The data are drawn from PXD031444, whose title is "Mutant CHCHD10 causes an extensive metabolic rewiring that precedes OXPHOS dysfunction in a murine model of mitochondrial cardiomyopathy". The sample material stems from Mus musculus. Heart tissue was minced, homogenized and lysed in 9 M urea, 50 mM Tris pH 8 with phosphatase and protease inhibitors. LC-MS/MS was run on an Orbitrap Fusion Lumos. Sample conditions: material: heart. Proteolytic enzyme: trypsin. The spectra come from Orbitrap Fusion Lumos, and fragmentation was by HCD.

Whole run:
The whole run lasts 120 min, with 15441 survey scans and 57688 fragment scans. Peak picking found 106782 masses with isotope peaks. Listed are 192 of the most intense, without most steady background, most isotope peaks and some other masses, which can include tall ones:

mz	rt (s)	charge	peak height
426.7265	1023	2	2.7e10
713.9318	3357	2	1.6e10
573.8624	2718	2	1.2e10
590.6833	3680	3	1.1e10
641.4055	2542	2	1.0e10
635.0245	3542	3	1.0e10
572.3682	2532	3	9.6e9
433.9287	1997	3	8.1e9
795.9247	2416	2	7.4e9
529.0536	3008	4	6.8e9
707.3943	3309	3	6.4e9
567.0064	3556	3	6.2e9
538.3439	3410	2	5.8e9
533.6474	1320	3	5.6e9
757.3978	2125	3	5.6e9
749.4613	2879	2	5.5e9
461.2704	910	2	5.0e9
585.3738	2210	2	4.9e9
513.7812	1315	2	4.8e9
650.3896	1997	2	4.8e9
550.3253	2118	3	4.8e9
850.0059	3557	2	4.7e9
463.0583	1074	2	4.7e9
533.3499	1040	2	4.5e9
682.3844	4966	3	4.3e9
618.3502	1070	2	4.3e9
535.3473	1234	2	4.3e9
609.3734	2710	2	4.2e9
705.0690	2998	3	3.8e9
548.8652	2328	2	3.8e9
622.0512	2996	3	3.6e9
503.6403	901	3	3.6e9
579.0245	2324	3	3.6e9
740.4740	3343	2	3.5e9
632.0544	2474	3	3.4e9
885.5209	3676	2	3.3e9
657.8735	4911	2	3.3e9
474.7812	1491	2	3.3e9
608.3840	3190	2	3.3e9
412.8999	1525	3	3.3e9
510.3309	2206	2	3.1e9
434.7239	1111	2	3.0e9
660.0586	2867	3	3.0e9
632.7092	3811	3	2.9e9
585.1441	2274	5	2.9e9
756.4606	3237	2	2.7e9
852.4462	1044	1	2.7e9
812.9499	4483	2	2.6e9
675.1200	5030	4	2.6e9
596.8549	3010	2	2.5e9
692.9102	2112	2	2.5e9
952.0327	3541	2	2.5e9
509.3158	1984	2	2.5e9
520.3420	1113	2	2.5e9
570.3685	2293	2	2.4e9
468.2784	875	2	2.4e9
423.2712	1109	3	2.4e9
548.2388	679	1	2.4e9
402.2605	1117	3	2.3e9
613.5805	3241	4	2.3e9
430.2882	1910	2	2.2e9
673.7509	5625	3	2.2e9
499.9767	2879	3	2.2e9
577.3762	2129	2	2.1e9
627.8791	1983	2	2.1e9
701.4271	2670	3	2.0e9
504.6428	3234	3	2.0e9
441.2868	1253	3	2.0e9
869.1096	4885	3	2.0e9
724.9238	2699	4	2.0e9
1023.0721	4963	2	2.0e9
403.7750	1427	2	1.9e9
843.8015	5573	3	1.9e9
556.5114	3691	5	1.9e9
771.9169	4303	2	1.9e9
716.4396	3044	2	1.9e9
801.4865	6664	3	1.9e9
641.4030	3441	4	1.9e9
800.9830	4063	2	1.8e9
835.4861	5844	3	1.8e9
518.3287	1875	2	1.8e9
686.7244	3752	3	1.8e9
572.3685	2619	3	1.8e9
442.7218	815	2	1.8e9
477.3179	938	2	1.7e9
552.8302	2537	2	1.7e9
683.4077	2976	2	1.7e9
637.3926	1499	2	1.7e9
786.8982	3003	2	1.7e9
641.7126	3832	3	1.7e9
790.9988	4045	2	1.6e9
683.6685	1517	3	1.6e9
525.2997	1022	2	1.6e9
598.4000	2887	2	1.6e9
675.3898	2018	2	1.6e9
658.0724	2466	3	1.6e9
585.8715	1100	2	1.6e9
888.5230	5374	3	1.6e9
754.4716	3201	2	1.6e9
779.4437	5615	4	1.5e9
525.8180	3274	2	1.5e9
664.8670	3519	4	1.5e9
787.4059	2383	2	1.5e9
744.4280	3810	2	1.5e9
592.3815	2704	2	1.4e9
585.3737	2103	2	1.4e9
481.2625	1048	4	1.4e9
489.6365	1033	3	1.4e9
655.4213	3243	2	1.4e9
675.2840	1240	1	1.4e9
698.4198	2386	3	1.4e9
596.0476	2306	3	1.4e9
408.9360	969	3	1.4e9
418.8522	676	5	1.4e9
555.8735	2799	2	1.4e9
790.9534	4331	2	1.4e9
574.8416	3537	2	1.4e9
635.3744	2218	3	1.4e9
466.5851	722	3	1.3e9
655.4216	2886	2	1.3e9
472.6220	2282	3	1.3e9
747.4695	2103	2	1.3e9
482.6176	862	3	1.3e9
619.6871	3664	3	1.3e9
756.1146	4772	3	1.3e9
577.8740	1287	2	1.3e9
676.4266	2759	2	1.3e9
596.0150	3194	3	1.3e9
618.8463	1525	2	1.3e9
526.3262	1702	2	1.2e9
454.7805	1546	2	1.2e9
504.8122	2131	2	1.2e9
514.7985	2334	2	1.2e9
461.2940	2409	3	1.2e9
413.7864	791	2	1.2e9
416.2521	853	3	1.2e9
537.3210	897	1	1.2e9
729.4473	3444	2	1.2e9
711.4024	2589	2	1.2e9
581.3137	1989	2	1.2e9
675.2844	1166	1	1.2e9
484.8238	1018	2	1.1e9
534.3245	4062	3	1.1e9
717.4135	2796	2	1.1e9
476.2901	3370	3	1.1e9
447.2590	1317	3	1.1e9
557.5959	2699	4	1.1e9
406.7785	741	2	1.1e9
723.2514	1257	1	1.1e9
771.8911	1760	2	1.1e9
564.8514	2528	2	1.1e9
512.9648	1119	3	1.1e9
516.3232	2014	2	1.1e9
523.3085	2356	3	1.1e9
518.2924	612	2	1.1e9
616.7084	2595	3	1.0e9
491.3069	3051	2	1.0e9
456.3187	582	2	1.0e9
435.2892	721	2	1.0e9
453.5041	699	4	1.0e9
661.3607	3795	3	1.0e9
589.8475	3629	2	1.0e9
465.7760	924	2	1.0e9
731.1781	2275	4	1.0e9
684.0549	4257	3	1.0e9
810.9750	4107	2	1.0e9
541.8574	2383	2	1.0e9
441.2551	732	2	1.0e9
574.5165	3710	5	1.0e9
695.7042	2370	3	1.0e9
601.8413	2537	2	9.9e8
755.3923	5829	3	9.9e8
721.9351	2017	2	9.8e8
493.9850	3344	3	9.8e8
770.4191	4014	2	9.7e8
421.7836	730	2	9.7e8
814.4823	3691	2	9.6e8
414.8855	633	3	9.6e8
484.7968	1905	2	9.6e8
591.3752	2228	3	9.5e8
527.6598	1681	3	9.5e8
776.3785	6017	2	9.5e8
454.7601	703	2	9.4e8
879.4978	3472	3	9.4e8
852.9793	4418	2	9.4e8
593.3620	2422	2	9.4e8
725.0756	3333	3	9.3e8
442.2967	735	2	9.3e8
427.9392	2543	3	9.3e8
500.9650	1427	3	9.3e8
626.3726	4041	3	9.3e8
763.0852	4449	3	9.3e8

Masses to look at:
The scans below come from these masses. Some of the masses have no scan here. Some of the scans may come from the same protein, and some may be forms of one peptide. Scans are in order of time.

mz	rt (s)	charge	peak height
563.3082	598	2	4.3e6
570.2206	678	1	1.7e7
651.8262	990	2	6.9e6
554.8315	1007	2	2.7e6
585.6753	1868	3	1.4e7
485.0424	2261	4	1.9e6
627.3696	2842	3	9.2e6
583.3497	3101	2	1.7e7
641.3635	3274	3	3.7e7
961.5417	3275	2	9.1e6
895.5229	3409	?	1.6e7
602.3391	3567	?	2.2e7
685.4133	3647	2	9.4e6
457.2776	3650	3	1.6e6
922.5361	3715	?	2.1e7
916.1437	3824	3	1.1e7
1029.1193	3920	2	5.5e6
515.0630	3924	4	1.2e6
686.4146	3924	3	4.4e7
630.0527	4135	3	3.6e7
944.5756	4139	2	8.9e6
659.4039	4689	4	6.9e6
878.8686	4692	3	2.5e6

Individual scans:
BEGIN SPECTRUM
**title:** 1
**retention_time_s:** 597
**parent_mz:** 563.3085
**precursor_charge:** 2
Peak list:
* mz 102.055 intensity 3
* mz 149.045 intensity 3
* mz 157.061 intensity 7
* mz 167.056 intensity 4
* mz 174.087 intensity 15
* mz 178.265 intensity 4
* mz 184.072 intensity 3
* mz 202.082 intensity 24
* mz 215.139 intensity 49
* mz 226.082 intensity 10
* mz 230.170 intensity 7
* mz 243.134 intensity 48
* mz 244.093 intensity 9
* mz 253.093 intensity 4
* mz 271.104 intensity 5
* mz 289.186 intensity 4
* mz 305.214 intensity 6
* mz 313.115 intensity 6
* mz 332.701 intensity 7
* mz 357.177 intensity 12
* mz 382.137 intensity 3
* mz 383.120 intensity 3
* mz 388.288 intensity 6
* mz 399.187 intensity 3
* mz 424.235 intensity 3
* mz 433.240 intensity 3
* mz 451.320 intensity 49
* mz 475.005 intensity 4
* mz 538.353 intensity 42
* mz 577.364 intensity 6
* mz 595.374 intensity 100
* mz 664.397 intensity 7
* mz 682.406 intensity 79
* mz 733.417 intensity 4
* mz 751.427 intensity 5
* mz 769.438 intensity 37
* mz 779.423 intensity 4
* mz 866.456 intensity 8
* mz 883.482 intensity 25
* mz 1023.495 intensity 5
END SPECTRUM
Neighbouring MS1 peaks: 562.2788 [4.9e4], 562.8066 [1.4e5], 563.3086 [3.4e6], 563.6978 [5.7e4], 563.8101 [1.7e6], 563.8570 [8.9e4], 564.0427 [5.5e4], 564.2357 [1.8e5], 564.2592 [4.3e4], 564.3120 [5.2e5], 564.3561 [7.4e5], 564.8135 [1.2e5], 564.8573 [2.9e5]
Marked peaks: {"102.06": "imm. E", "174.09": "int NS-CO", "184.07": "int NS-H2O", "202.08": "int NS", "215.14": "a_2", "226.08": "int EN-H2O", "243.13": "b_2", "244.09": "int EN", "305.21": "whole tag", "332.70": "y_4-H2O²⁺", "357.18": "b_3", "433.24": "y_6-H2O²⁺", "451.32": "y_1", "538.35": "y_2", "577.36": "y_3-H2O", "595.37": "y_3", "664.40": "y_4-H2O", "682.41": "y_4", "751.43": "y_5-H2O", "769.44": "y_5", "866.46": "y_6-NH3", "883.48": "y_6"}
Interpretation: LENSSGSK[+304.2071] - firm

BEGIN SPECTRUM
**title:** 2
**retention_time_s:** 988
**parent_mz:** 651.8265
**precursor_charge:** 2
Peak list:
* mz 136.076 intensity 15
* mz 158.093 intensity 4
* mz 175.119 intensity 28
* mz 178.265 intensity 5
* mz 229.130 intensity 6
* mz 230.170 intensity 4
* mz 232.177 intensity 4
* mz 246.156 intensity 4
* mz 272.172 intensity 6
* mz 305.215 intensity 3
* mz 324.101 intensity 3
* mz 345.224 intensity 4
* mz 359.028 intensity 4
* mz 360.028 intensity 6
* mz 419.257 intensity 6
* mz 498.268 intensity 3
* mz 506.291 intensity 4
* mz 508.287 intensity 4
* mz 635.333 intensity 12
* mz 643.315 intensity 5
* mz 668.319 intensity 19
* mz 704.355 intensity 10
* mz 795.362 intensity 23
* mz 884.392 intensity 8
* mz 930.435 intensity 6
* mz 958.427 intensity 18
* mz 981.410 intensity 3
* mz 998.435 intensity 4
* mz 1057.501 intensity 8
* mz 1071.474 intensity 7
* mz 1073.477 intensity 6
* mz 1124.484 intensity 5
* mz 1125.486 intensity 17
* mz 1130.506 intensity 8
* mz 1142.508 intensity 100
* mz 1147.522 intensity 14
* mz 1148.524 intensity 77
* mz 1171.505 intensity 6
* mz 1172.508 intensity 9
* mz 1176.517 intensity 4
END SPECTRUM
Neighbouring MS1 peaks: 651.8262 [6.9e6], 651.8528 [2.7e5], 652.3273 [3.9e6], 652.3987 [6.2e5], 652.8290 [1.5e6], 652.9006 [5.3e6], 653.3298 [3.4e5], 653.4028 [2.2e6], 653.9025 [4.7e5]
Marked peaks: {"136.08": "imm. Y", "158.09": "y_1-NH3", "175.12": "y_1", "229.13": "y_2-NH3", "246.16": "y_2", "305.22": "whole tag", "345.22": "y_3", "419.26": "b_1", "506.29": "b_2", "508.29": "y_4", "635.33": "b_3", "643.32": "parent-NH3²⁺", "668.32": "y_5", "795.36": "b_4", "884.39": "y_7", "930.44": "a_5", "958.43": "b_5", "1057.50": "b_6"}
Interpretation: [+304.2071]-NSEC[+57.0215]YVAR - firm

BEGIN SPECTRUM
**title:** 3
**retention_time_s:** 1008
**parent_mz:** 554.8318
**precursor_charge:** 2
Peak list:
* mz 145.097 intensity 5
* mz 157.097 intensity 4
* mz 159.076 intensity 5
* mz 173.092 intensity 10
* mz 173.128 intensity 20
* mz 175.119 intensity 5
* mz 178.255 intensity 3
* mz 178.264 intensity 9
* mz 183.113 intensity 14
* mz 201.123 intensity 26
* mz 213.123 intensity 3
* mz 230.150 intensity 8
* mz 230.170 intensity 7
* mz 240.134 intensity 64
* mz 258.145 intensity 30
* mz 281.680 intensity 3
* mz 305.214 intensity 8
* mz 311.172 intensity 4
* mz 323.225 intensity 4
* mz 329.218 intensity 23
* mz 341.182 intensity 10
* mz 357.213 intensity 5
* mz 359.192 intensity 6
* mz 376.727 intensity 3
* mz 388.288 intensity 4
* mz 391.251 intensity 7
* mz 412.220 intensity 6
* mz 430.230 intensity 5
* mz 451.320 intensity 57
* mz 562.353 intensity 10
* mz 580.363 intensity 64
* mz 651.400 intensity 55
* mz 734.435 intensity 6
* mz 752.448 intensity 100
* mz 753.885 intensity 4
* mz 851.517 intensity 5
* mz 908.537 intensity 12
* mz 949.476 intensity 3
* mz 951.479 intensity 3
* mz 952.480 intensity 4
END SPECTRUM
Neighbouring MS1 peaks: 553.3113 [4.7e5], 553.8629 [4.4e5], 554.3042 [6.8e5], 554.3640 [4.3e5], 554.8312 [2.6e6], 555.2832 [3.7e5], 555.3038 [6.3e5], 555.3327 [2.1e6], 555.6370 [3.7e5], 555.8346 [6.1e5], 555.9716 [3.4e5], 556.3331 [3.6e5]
Marked peaks: {"145.10": "int TA-CO", "157.10": "int GV", "159.08": "int TG", "173.09": "int TA", "173.13": "a_2", "183.11": "b_2-H2O", "201.12": "b_2", "230.15": "a_3", "240.13": "b_3-H2O", "258.15": "b_3", "305.21": "whole tag", "329.22": "a_4", "357.21": "b_4", "359.19": "int TGVT", "376.73": "y_4²⁺", "451.32": "y_1", "562.35": "y_2-H2O", "580.36": "y_2", "651.40": "y_3", "734.44": "y_4-H2O", "752.45": "y_4", "851.52": "y_5", "908.54": "y_6"}
Interpretation: VTGVTAEK[+304.2071] - firm

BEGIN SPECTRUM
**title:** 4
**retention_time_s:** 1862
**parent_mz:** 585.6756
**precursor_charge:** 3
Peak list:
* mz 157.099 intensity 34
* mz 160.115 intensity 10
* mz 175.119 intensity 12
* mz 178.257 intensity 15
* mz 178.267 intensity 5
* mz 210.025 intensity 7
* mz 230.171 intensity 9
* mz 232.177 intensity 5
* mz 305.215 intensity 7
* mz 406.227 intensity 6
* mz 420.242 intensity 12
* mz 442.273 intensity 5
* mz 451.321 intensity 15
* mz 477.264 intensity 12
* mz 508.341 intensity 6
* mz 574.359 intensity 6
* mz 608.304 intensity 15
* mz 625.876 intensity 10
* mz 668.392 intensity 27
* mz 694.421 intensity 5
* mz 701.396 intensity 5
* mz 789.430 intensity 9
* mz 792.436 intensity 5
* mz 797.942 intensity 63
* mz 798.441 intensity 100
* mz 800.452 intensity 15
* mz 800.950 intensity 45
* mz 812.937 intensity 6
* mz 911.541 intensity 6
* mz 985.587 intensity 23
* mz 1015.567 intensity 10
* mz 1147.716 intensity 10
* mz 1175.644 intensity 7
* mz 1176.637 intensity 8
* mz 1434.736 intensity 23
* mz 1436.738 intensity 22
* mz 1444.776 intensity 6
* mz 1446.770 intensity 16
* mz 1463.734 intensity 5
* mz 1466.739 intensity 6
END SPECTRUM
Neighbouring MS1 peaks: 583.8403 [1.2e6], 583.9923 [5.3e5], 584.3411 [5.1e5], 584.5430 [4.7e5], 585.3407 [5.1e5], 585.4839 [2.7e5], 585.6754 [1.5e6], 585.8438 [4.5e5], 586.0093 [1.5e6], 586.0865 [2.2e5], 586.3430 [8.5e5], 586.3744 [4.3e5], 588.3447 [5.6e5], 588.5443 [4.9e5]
Marked peaks: {"175.12": "y_1", "305.22": "whole tag", "420.24": "b_1", "477.26": "b_2", "574.36": "y_7²⁺", "608.30": "b_3", "625.88": "b_6²⁺", "668.39": "y_9²⁺", "1147.72": "y_7"}
Interpretation: [+304.2071]-DGMPLK[+304.2071]QTTR - firm

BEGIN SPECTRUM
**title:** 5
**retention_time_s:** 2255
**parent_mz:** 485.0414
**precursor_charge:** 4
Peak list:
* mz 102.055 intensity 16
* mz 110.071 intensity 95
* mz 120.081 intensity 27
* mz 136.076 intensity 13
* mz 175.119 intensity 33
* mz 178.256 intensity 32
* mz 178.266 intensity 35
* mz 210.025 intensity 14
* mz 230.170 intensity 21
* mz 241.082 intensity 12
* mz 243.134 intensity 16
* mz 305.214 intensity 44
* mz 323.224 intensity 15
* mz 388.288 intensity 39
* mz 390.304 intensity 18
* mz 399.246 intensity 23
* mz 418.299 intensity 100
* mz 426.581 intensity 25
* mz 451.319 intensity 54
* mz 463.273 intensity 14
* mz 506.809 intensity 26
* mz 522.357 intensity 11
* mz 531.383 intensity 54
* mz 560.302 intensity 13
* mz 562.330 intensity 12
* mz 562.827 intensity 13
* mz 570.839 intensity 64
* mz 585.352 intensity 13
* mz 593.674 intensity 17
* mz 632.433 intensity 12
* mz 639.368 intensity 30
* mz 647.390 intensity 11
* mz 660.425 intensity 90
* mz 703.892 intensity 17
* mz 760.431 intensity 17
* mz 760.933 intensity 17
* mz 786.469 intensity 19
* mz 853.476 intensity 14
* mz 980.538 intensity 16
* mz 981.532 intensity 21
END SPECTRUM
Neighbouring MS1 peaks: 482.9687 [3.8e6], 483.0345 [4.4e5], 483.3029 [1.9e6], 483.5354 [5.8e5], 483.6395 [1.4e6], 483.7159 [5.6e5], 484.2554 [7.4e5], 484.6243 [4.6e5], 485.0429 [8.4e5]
Marked peaks: {"102.06": "imm. E", "110.07": "imm. H", "136.08": "imm. Y", "175.12": "y_1", "243.13": "int IE", "305.21": "whole tag", "390.30": "a_1", "399.25": "b_4²⁺", "418.30": "b_1", "426.58": "y_7³⁺", "463.27": "b_5²⁺", "506.81": "y_5²⁺", "531.38": "b_2", "562.33": "y_6-NH3²⁺", "562.83": "y_6-NH3²⁺ 13C", "570.84": "y_6²⁺", "632.43": "a_3", "639.37": "y_7²⁺", "660.43": "b_3", "703.89": "y_8²⁺", "760.43": "y_9²⁺", "760.93": "y_9²⁺ 13C", "853.48": "int QEYK[+304.2071]"}
Interpretation: [+304.2071]-LIEHQEYK[+304.2071]IR - firm

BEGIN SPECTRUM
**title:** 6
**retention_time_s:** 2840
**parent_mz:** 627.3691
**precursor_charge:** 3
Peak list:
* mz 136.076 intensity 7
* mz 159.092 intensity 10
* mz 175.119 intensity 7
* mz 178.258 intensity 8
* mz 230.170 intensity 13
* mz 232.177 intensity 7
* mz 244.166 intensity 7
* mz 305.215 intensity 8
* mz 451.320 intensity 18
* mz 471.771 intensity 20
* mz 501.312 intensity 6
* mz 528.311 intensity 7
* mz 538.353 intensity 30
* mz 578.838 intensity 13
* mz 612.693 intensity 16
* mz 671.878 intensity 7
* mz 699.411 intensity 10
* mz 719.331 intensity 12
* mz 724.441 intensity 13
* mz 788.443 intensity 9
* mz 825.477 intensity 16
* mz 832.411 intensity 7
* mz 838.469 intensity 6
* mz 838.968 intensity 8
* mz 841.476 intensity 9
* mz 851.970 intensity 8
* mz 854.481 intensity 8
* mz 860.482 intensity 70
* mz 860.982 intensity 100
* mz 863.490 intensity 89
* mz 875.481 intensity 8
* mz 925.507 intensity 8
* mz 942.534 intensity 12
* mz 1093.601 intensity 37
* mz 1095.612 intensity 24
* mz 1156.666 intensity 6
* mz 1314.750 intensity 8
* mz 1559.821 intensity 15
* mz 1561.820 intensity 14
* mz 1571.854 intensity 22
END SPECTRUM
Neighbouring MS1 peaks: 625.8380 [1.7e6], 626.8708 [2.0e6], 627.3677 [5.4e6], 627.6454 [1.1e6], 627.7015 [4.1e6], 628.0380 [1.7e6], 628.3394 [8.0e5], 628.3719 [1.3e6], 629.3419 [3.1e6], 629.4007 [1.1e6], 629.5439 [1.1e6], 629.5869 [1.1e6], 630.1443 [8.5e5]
Marked peaks: {"159.09": "imm. W", "305.22": "whole tag", "451.32": "y_1", "471.77": "b_6²⁺", "501.31": "b_2-NH3", "528.31": "b_7²⁺", "538.35": "y_2", "578.84": "b_8²⁺", "671.88": "b_9²⁺", "699.41": "b_4-NH3", "825.48": "y_4", "925.51": "b_6-NH3", "942.53": "b_6", "1156.67": "b_8"}
Interpretation: [+304.2071]-GRPTPEITWSK[+304.2071] - firm

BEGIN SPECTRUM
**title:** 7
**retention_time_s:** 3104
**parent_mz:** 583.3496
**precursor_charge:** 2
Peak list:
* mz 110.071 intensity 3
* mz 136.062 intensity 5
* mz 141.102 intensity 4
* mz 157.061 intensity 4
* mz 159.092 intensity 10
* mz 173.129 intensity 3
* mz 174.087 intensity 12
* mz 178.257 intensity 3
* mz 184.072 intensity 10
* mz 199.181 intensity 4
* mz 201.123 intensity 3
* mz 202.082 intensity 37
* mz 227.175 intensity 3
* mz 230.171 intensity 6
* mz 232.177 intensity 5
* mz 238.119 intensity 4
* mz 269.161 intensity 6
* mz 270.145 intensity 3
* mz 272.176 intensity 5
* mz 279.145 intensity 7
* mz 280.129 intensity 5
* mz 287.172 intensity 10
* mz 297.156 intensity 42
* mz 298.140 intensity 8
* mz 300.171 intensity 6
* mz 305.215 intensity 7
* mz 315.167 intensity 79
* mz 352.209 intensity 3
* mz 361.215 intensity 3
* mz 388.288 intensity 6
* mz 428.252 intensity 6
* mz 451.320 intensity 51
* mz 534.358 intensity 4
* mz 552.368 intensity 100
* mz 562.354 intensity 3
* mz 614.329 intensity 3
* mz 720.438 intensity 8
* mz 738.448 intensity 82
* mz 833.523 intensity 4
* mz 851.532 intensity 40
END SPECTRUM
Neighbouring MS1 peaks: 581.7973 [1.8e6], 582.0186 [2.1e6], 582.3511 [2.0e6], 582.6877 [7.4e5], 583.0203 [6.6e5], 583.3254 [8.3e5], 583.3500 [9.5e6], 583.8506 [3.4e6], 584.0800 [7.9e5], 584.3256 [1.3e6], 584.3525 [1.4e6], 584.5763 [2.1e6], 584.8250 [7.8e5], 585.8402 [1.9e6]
Marked peaks: {"159.09": "imm. W", "173.13": "int SI-CO", "174.09": "a_2", "184.07": "b_2-H2O", "199.18": "int IL-CO", "201.12": "int SI", "202.08": "b_2", "227.18": "int IL", "272.18": "int LW-CO", "287.17": "a_3", "297.16": "b_3-H2O", "298.14": "b_3-NH3", "300.17": "int LW", "305.22": "whole tag", "315.17": "b_3", "428.25": "b_4", "451.32": "y_1", "534.36": "y_2-H2O", "552.37": "y_2", "614.33": "b_5", "720.44": "y_3-H2O", "738.45": "y_3", "833.52": "y_4-H2O", "851.53": "y_4"}
Interpretation: NSILWTK[+304.2071] - firm

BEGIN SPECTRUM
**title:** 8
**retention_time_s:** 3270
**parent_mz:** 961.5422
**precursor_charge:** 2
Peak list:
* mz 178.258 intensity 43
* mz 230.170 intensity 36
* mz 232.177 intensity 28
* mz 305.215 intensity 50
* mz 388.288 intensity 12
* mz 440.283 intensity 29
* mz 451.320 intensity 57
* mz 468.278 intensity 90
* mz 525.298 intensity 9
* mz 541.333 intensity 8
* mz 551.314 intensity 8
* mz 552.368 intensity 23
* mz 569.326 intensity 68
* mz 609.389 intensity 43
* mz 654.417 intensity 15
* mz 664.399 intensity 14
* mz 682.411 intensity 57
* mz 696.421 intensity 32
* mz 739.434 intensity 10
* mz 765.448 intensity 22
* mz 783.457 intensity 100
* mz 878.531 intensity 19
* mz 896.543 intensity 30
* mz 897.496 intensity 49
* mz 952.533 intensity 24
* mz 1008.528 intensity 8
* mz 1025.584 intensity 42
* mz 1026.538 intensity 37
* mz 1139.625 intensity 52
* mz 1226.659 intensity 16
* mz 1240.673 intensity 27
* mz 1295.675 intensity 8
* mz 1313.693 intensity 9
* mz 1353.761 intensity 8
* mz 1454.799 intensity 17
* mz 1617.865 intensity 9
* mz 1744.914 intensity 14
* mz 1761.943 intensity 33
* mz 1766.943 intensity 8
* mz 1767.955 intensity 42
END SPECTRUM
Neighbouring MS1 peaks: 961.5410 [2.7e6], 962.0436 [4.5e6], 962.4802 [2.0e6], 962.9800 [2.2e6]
Marked peaks: {"305.22": "whole tag", "440.28": "a_1", "451.32": "y_1", "468.28": "b_1", "541.33": "a_2", "551.31": "b_2-H2O", "552.37": "y_2", "569.33": "b_2", "609.39": "y_3", "654.42": "a_3", "664.40": "b_3-H2O", "682.41": "b_3", "696.42": "y_4", "765.45": "b_4-H2O", "783.46": "b_4", "878.53": "b_5-H2O", "896.54": "b_5", "897.50": "y_6", "952.53": "parent-H2O²⁺", "1008.53": "y_7-H2O", "1025.58": "b_6", "1026.54": "y_7", "1139.63": "b_7", "1226.66": "b_8", "1240.67": "y_9", "1295.68": "b_9-H2O", "1313.69": "b_9", "1353.76": "y_10", "1454.80": "y_11"}
Interpretation: [+304.2071]-YTLTLENSSGTK[+304.2071] - firm

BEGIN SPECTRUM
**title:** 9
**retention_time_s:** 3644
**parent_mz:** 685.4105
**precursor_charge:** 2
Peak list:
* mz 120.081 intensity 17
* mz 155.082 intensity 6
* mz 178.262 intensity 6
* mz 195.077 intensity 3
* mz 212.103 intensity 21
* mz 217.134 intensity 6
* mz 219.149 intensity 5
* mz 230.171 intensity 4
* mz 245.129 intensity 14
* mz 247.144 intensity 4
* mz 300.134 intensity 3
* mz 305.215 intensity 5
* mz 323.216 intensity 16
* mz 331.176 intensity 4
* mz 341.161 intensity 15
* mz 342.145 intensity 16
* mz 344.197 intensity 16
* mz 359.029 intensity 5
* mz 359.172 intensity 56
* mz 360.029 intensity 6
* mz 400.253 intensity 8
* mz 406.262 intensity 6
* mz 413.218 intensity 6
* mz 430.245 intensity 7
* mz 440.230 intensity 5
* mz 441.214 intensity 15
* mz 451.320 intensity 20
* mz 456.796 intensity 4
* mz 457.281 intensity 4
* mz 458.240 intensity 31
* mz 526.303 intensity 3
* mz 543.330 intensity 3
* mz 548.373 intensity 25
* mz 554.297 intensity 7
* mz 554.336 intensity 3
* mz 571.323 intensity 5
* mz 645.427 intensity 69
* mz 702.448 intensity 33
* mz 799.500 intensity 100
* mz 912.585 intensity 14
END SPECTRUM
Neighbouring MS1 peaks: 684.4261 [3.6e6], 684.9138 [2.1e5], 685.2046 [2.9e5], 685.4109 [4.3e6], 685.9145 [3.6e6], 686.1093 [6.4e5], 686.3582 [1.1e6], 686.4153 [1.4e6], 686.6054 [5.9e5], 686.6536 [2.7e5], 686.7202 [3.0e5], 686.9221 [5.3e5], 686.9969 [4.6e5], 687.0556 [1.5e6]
Marked peaks: {"120.08": "imm. F", "155.08": "int PG", "195.08": "b_2-NH3", "212.10": "b_2", "217.13": "int PF-CO", "219.15": "int FV-CO", "245.13": "int PF", "247.14": "int FV", "305.22": "whole tag", "331.18": "a_3", "341.16": "b_3-H2O", "342.15": "b_3-NH3", "344.20": "int PFV", "359.17": "b_3", "400.25": "y_5²⁺", "430.25": "a_4", "440.23": "b_4-H2O", "441.21": "b_4-NH3", "451.32": "y_1", "456.80": "y_6²⁺", "457.28": "int PFVL", "458.24": "b_4", "543.33": "a_5", "548.37": "y_2", "554.30": "b_5-NH3", "554.34": "int PFVLP", "571.32": "b_5", "645.43": "y_3", "702.45": "y_4", "799.50": "y_5", "912.59": "y_6"}
Interpretation: NPFVLPGPPK[+304.2071] - firm

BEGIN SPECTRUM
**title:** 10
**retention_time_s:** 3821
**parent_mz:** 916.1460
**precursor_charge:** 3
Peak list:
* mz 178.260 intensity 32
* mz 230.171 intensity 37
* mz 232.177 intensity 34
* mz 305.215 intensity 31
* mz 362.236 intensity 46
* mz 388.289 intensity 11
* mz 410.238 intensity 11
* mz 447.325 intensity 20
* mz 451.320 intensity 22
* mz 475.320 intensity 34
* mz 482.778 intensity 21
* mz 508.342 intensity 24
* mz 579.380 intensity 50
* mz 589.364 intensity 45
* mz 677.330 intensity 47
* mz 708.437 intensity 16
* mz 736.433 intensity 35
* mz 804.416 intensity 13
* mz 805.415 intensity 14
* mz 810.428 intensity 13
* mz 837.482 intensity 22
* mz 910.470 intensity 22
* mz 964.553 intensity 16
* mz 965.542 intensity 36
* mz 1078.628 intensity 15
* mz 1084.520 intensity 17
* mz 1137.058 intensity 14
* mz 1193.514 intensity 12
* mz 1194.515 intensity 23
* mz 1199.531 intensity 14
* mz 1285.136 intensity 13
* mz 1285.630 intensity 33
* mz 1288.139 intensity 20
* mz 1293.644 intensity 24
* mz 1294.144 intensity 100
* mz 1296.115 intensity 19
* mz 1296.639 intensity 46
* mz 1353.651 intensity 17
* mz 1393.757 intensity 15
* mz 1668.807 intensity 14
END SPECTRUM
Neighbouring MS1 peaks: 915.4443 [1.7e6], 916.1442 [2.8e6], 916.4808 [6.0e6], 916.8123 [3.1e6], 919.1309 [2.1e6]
Marked peaks: {"305.22": "whole tag", "362.24": "b_1", "447.33": "a_2", "451.32": "y_1", "475.32": "b_2", "482.78": "y_6²⁺", "508.34": "y_2", "579.38": "y_3", "589.36": "b_3", "677.33": "y_9²⁺", "708.44": "a_4", "736.43": "b_4", "837.48": "b_5", "910.47": "parent-NH3³⁺", "964.55": "y_6", "965.54": "b_6", "1078.63": "b_7", "1084.52": "b_16²⁺", "1353.65": "y_9", "1393.76": "b_10", "1668.81": "y_12"}
Interpretation: [+304.2071]-GINFTQLSIDNC[+57.0215]DRNDAGK[+304.2071] - firm

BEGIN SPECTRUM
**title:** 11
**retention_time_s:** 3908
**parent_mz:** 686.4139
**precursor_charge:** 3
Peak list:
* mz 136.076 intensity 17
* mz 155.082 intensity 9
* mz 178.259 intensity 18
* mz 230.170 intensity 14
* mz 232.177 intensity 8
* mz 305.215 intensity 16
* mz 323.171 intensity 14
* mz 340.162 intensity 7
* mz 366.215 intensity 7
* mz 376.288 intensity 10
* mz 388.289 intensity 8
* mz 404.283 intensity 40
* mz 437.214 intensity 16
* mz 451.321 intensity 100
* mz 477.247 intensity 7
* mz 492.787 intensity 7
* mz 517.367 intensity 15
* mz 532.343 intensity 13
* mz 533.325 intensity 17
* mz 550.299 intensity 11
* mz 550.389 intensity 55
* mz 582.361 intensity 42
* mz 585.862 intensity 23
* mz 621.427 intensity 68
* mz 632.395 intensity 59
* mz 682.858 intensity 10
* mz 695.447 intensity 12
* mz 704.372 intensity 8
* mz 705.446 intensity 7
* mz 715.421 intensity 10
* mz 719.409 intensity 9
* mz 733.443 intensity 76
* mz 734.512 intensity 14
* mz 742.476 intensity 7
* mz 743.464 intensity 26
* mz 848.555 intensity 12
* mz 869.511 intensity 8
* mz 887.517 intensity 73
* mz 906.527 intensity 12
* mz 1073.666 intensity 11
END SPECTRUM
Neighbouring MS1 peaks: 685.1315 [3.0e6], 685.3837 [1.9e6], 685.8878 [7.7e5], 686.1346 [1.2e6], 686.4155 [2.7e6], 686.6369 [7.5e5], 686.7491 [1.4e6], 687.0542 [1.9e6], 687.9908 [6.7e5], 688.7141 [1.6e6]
Marked peaks: {"155.08": "int PG", "305.22": "whole tag", "323.17": "int PPQ", "340.16": "int PQN", "376.29": "a_1", "404.28": "b_1", "437.21": "int PPQN", "451.32": "y_1", "477.25": "int PGPPQ", "517.37": "b_2", "550.30": "int PPQNL", "550.39": "y_2", "585.86": "y_8²⁺", "621.43": "y_3", "632.40": "b_3", "705.45": "a_4", "733.44": "b_4", "734.51": "y_4", "848.56": "y_5", "869.51": "b_6-H2O", "887.52": "b_6", "1073.67": "y_7"}
Interpretation: [+304.2071]-VLDTPGPPQNLAVK[+304.2071] - firm

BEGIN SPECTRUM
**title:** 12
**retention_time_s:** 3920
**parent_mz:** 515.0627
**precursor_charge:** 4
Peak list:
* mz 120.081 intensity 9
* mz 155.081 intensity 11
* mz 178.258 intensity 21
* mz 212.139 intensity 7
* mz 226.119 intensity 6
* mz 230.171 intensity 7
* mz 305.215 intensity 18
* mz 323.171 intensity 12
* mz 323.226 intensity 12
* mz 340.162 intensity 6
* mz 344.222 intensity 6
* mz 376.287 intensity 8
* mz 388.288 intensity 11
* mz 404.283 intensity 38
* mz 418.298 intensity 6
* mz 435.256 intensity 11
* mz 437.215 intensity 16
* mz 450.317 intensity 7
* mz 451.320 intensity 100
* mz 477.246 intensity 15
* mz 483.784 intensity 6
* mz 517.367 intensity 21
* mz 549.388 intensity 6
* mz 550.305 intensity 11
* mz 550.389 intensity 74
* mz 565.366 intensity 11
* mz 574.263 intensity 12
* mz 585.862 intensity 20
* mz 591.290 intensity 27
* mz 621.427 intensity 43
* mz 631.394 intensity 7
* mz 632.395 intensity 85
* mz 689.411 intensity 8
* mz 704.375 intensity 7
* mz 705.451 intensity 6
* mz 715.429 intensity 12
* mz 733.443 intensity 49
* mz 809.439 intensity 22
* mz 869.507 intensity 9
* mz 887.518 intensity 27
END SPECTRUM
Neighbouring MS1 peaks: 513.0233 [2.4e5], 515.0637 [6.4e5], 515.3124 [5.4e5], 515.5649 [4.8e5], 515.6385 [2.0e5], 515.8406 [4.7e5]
Same neutral mass as scan 11, at another charge and at about the same time. Recurring here: that scan's b_2, b_3, b_4, b_6, y_1, y_2, y_3 and y_8²⁺.
Marked peaks: {"155.08": "int PG", "226.12": "int PQ", "305.22": "whole tag", "323.17": "int PPQ", "340.16": "int PQN", "376.29": "a_1", "404.28": "b_1", "437.22": "int PPQN", "451.32": "y_1", "477.25": "int PGPPQ", "517.37": "b_2", "550.39": "y_2", "585.86": "y_8²⁺", "591.29": "int PGPPQN", "621.43": "y_3", "632.40": "b_3", "705.45": "a_4", "715.43": "b_4-H2O", "733.44": "b_4", "869.51": "b_6-H2O", "887.52": "b_6"}
Interpretation: [+304.2071]-VLDTPGPPQNLAVK[+304.2071] - firm

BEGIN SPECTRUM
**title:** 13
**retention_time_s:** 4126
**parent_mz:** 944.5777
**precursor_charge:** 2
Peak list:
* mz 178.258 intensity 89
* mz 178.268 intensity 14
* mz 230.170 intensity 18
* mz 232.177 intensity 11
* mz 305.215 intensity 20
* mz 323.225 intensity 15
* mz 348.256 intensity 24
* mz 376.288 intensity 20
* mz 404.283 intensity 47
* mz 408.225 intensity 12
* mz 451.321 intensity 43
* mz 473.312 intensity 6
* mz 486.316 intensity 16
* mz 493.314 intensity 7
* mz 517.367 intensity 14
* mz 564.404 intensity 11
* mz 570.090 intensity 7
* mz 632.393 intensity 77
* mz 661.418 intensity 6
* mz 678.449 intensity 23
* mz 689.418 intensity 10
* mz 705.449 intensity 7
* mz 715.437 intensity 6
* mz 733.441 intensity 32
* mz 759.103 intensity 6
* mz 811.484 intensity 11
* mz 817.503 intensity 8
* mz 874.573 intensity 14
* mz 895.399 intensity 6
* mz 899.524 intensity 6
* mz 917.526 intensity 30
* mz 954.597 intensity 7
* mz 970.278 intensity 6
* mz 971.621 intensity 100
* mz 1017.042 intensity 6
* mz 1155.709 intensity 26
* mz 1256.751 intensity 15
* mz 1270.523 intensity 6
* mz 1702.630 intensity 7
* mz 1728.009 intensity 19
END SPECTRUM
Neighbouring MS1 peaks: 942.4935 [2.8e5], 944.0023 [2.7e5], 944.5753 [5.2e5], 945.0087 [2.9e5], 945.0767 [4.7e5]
Marked peaks: {"305.22": "whole tag", "376.29": "a_1", "404.28": "b_1", "408.23": "int PPVN", "451.32": "y_1", "486.32": "y_6²⁺", "517.37": "b_2", "564.40": "y_2", "632.39": "b_3", "661.42": "y_3-NH3", "678.45": "y_3", "705.45": "a_4", "715.44": "b_4-H2O", "733.44": "b_4", "874.57": "y_5", "899.52": "b_6-H2O", "917.53": "b_6", "954.60": "y_6-NH3", "971.62": "y_6", "1155.71": "y_8", "1256.75": "y_9"}
Interpretation: [+304.2071]-VLDTPSPPVNLK[+304.2071] - firm

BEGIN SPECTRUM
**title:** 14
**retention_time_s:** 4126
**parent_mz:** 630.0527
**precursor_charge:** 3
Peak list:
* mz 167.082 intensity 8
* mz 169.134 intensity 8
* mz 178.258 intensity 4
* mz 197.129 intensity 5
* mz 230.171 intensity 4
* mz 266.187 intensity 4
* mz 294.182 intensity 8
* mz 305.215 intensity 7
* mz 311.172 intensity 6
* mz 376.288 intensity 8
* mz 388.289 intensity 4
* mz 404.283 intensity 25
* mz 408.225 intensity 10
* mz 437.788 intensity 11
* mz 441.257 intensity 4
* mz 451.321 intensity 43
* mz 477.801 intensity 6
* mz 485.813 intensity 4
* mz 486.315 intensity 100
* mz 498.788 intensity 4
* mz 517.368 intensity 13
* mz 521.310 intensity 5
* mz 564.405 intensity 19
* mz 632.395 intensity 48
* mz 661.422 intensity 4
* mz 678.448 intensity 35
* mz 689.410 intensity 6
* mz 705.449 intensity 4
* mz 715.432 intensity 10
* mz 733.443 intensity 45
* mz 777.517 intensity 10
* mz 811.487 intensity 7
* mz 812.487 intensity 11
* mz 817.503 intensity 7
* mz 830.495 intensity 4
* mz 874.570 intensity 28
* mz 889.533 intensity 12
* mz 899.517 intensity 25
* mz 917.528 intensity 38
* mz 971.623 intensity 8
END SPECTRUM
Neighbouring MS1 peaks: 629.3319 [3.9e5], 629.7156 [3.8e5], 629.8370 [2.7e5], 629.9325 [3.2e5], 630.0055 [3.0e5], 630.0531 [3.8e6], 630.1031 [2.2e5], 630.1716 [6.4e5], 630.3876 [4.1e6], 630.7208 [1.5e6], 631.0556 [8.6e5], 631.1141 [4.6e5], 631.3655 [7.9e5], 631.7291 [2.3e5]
Same neutral mass as scan 13, at another charge and at about the same time. Shared peaks include scan 13's b_4, b_6, y_1, y_2, y_3, y_5, y_6 and y_6²⁺.
Marked peaks: {"169.13": "int PV-CO", "197.13": "int PV", "294.18": "int PPV", "305.22": "whole tag", "311.17": "int PVN", "376.29": "a_1", "404.28": "b_1", "408.23": "int PPVN", "437.79": "y_5²⁺", "451.32": "y_1", "477.80": "y_6-NH3²⁺", "486.32": "y_6²⁺", "517.37": "b_2", "521.31": "int PPVNL", "564.41": "y_2", "632.40": "b_3", "661.42": "y_3-NH3", "678.45": "y_3", "705.45": "a_4", "715.43": "b_4-H2O", "733.44": "b_4", "777.52": "y_4", "812.49": "b_5-H2O", "830.50": "b_5", "874.57": "y_5", "889.53": "a_6", "899.52": "b_6-H2O", "917.53": "b_6", "971.62": "y_6"}
Interpretation: [+304.2071]-VLDTPSPPVNLK[+304.2071] - firm

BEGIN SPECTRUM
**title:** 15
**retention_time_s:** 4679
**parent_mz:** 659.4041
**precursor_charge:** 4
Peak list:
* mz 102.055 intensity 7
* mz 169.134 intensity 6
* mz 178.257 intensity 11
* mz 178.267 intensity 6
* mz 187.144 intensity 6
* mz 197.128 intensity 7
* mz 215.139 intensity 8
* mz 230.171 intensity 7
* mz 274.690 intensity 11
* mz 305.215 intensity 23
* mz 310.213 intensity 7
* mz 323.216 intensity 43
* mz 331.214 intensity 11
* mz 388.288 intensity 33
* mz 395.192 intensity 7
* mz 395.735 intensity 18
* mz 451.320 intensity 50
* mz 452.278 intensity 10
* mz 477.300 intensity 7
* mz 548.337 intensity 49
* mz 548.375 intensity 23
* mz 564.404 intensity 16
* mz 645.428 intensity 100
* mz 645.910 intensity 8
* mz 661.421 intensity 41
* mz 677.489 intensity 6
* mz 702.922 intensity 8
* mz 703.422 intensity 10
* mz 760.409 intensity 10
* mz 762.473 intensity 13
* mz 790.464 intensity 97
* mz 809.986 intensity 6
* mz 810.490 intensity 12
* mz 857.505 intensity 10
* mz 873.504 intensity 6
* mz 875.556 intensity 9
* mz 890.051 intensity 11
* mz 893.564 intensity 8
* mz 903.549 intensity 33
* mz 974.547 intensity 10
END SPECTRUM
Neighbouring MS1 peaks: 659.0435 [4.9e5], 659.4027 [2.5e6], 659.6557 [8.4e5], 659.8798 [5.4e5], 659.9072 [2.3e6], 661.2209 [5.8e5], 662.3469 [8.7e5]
Marked peaks: {"102.06": "imm. E", "187.14": "int IT-CO", "197.13": "int IT-H2O", "215.14": "int IT", "274.69": "y_2²⁺", "305.22": "whole tag", "323.22": "y_3²⁺", "451.32": "y_1", "477.30": "b_2", "548.34": "b_3", "548.38": "y_2", "645.43": "y_3", "661.42": "b_4", "702.92": "y_7²⁺", "703.42": "y_7²⁺ 13C", "762.47": "a_5", "790.46": "b_5", "809.99": "y_9²⁺", "857.51": "y_5", "875.56": "a_6", "903.55": "b_6"}
Interpretation: [+304.2071]-TAAIEIITLDK[+304.2071]PDPPK[+304.2071] - firm

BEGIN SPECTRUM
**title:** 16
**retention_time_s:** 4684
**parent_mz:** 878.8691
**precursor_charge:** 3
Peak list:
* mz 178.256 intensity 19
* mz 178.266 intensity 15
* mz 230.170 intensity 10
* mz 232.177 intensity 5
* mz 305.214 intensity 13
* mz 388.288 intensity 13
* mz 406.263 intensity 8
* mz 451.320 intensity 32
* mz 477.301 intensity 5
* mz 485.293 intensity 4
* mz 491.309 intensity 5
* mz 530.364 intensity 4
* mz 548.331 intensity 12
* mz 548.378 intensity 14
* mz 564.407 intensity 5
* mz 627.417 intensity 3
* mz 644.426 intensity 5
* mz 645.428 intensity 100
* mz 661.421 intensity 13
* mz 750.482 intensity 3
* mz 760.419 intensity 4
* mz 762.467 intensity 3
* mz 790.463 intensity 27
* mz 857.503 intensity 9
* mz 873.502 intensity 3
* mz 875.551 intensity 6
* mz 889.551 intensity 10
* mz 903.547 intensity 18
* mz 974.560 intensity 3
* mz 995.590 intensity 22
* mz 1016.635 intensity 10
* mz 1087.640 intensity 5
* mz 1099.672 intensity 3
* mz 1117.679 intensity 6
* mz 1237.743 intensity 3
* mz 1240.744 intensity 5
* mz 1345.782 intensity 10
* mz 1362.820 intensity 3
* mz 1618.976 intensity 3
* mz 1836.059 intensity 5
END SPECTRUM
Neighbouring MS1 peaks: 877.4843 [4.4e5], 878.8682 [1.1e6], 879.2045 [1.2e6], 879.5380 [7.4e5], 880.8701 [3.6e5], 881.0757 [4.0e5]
The same neutral mass as scan 15, in a different charge state and at about the same time. Recurring here: that scan's b_3, b_4, b_5, b_6, y_1, y_2, y_3 and y_5.
Marked peaks: {"305.21": "whole tag", "406.26": "b_1", "451.32": "y_1", "477.30": "b_2", "530.36": "y_2-H2O", "548.33": "b_3", "548.38": "y_2", "627.42": "y_3-H2O", "645.43": "y_3", "661.42": "b_4", "760.42": "int DK[+304.2071]PD", "762.47": "a_5", "790.46": "b_5", "857.50": "y_5", "875.55": "a_6", "889.55": "b_11²⁺", "903.55": "b_6", "995.59": "b_13²⁺", "1016.64": "b_7", "1099.67": "b_8-H2O", "1117.68": "b_8", "1345.78": "b_10", "1618.98": "y_9"}
Interpretation: [+304.2071]-TAAIEIITLDK[+304.2071]PDPPK[+304.2071] - firm

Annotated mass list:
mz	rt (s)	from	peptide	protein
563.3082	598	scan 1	LENSSGSK[+304.2071]	Ttn
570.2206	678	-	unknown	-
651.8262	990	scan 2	[+304.2071]-NSEC[+57.0215]YVAR	Ttn
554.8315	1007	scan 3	VTGVTAEK[+304.2071]	Ttn
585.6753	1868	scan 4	[+304.2071]-DGMPLK[+304.2071]QTTR	Ttn
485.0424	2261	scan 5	[+304.2071]-LIEHQEYK[+304.2071]IR	Ttn
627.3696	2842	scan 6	[+304.2071]-GRPTPEITWSK[+304.2071]	Ttn
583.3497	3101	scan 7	NSILWTK[+304.2071]	Ttn
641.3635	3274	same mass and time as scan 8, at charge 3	[+304.2071]-YTLTLENSSGTK[+304.2071]	Ttn
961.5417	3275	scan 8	[+304.2071]-YTLTLENSSGTK[+304.2071]	Ttn
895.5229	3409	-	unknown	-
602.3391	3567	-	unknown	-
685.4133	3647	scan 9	NPFVLPGPPK[+304.2071]	Ttn
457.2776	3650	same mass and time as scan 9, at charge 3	NPFVLPGPPK[+304.2071]	Ttn
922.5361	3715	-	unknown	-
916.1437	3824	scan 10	[+304.2071]-GINFTQLSIDNC[+57.0215]DRNDAGK[+304.2071]	Ttn
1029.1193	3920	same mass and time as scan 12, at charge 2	[+304.2071]-VLDTPGPPQNLAVK[+304.2071]	Ttn
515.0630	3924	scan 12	[+304.2071]-VLDTPGPPQNLAVK[+304.2071]	Ttn
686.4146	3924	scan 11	[+304.2071]-VLDTPGPPQNLAVK[+304.2071]	Ttn
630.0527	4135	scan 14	[+304.2071]-VLDTPSPPVNLK[+304.2071]	Ttn
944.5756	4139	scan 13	[+304.2071]-VLDTPSPPVNLK[+304.2071]	Ttn
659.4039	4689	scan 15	[+304.2071]-TAAIEIITLDK[+304.2071]PDPPK[+304.2071]	Ttn
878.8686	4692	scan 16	[+304.2071]-TAAIEIITLDK[+304.2071]PDPPK[+304.2071]	Ttn

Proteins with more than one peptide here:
- Scans 1, 2, 3, 4, 5, 6, 7, 8, 9, 10, 11, 12, 13, 14, 15 and 16: 13 peptides of Titin (Ttn, A2ASS6). These scans cover residues 24800-24811, 24819-24830, 25055-25064, 25101-25116, 25254-25260, 25300-25307, 25517-25524, 25603-25612, 25774-25783, 25839-25849, 25863-25881, 25886-25893 and 25901-25914 of its 35213 residues.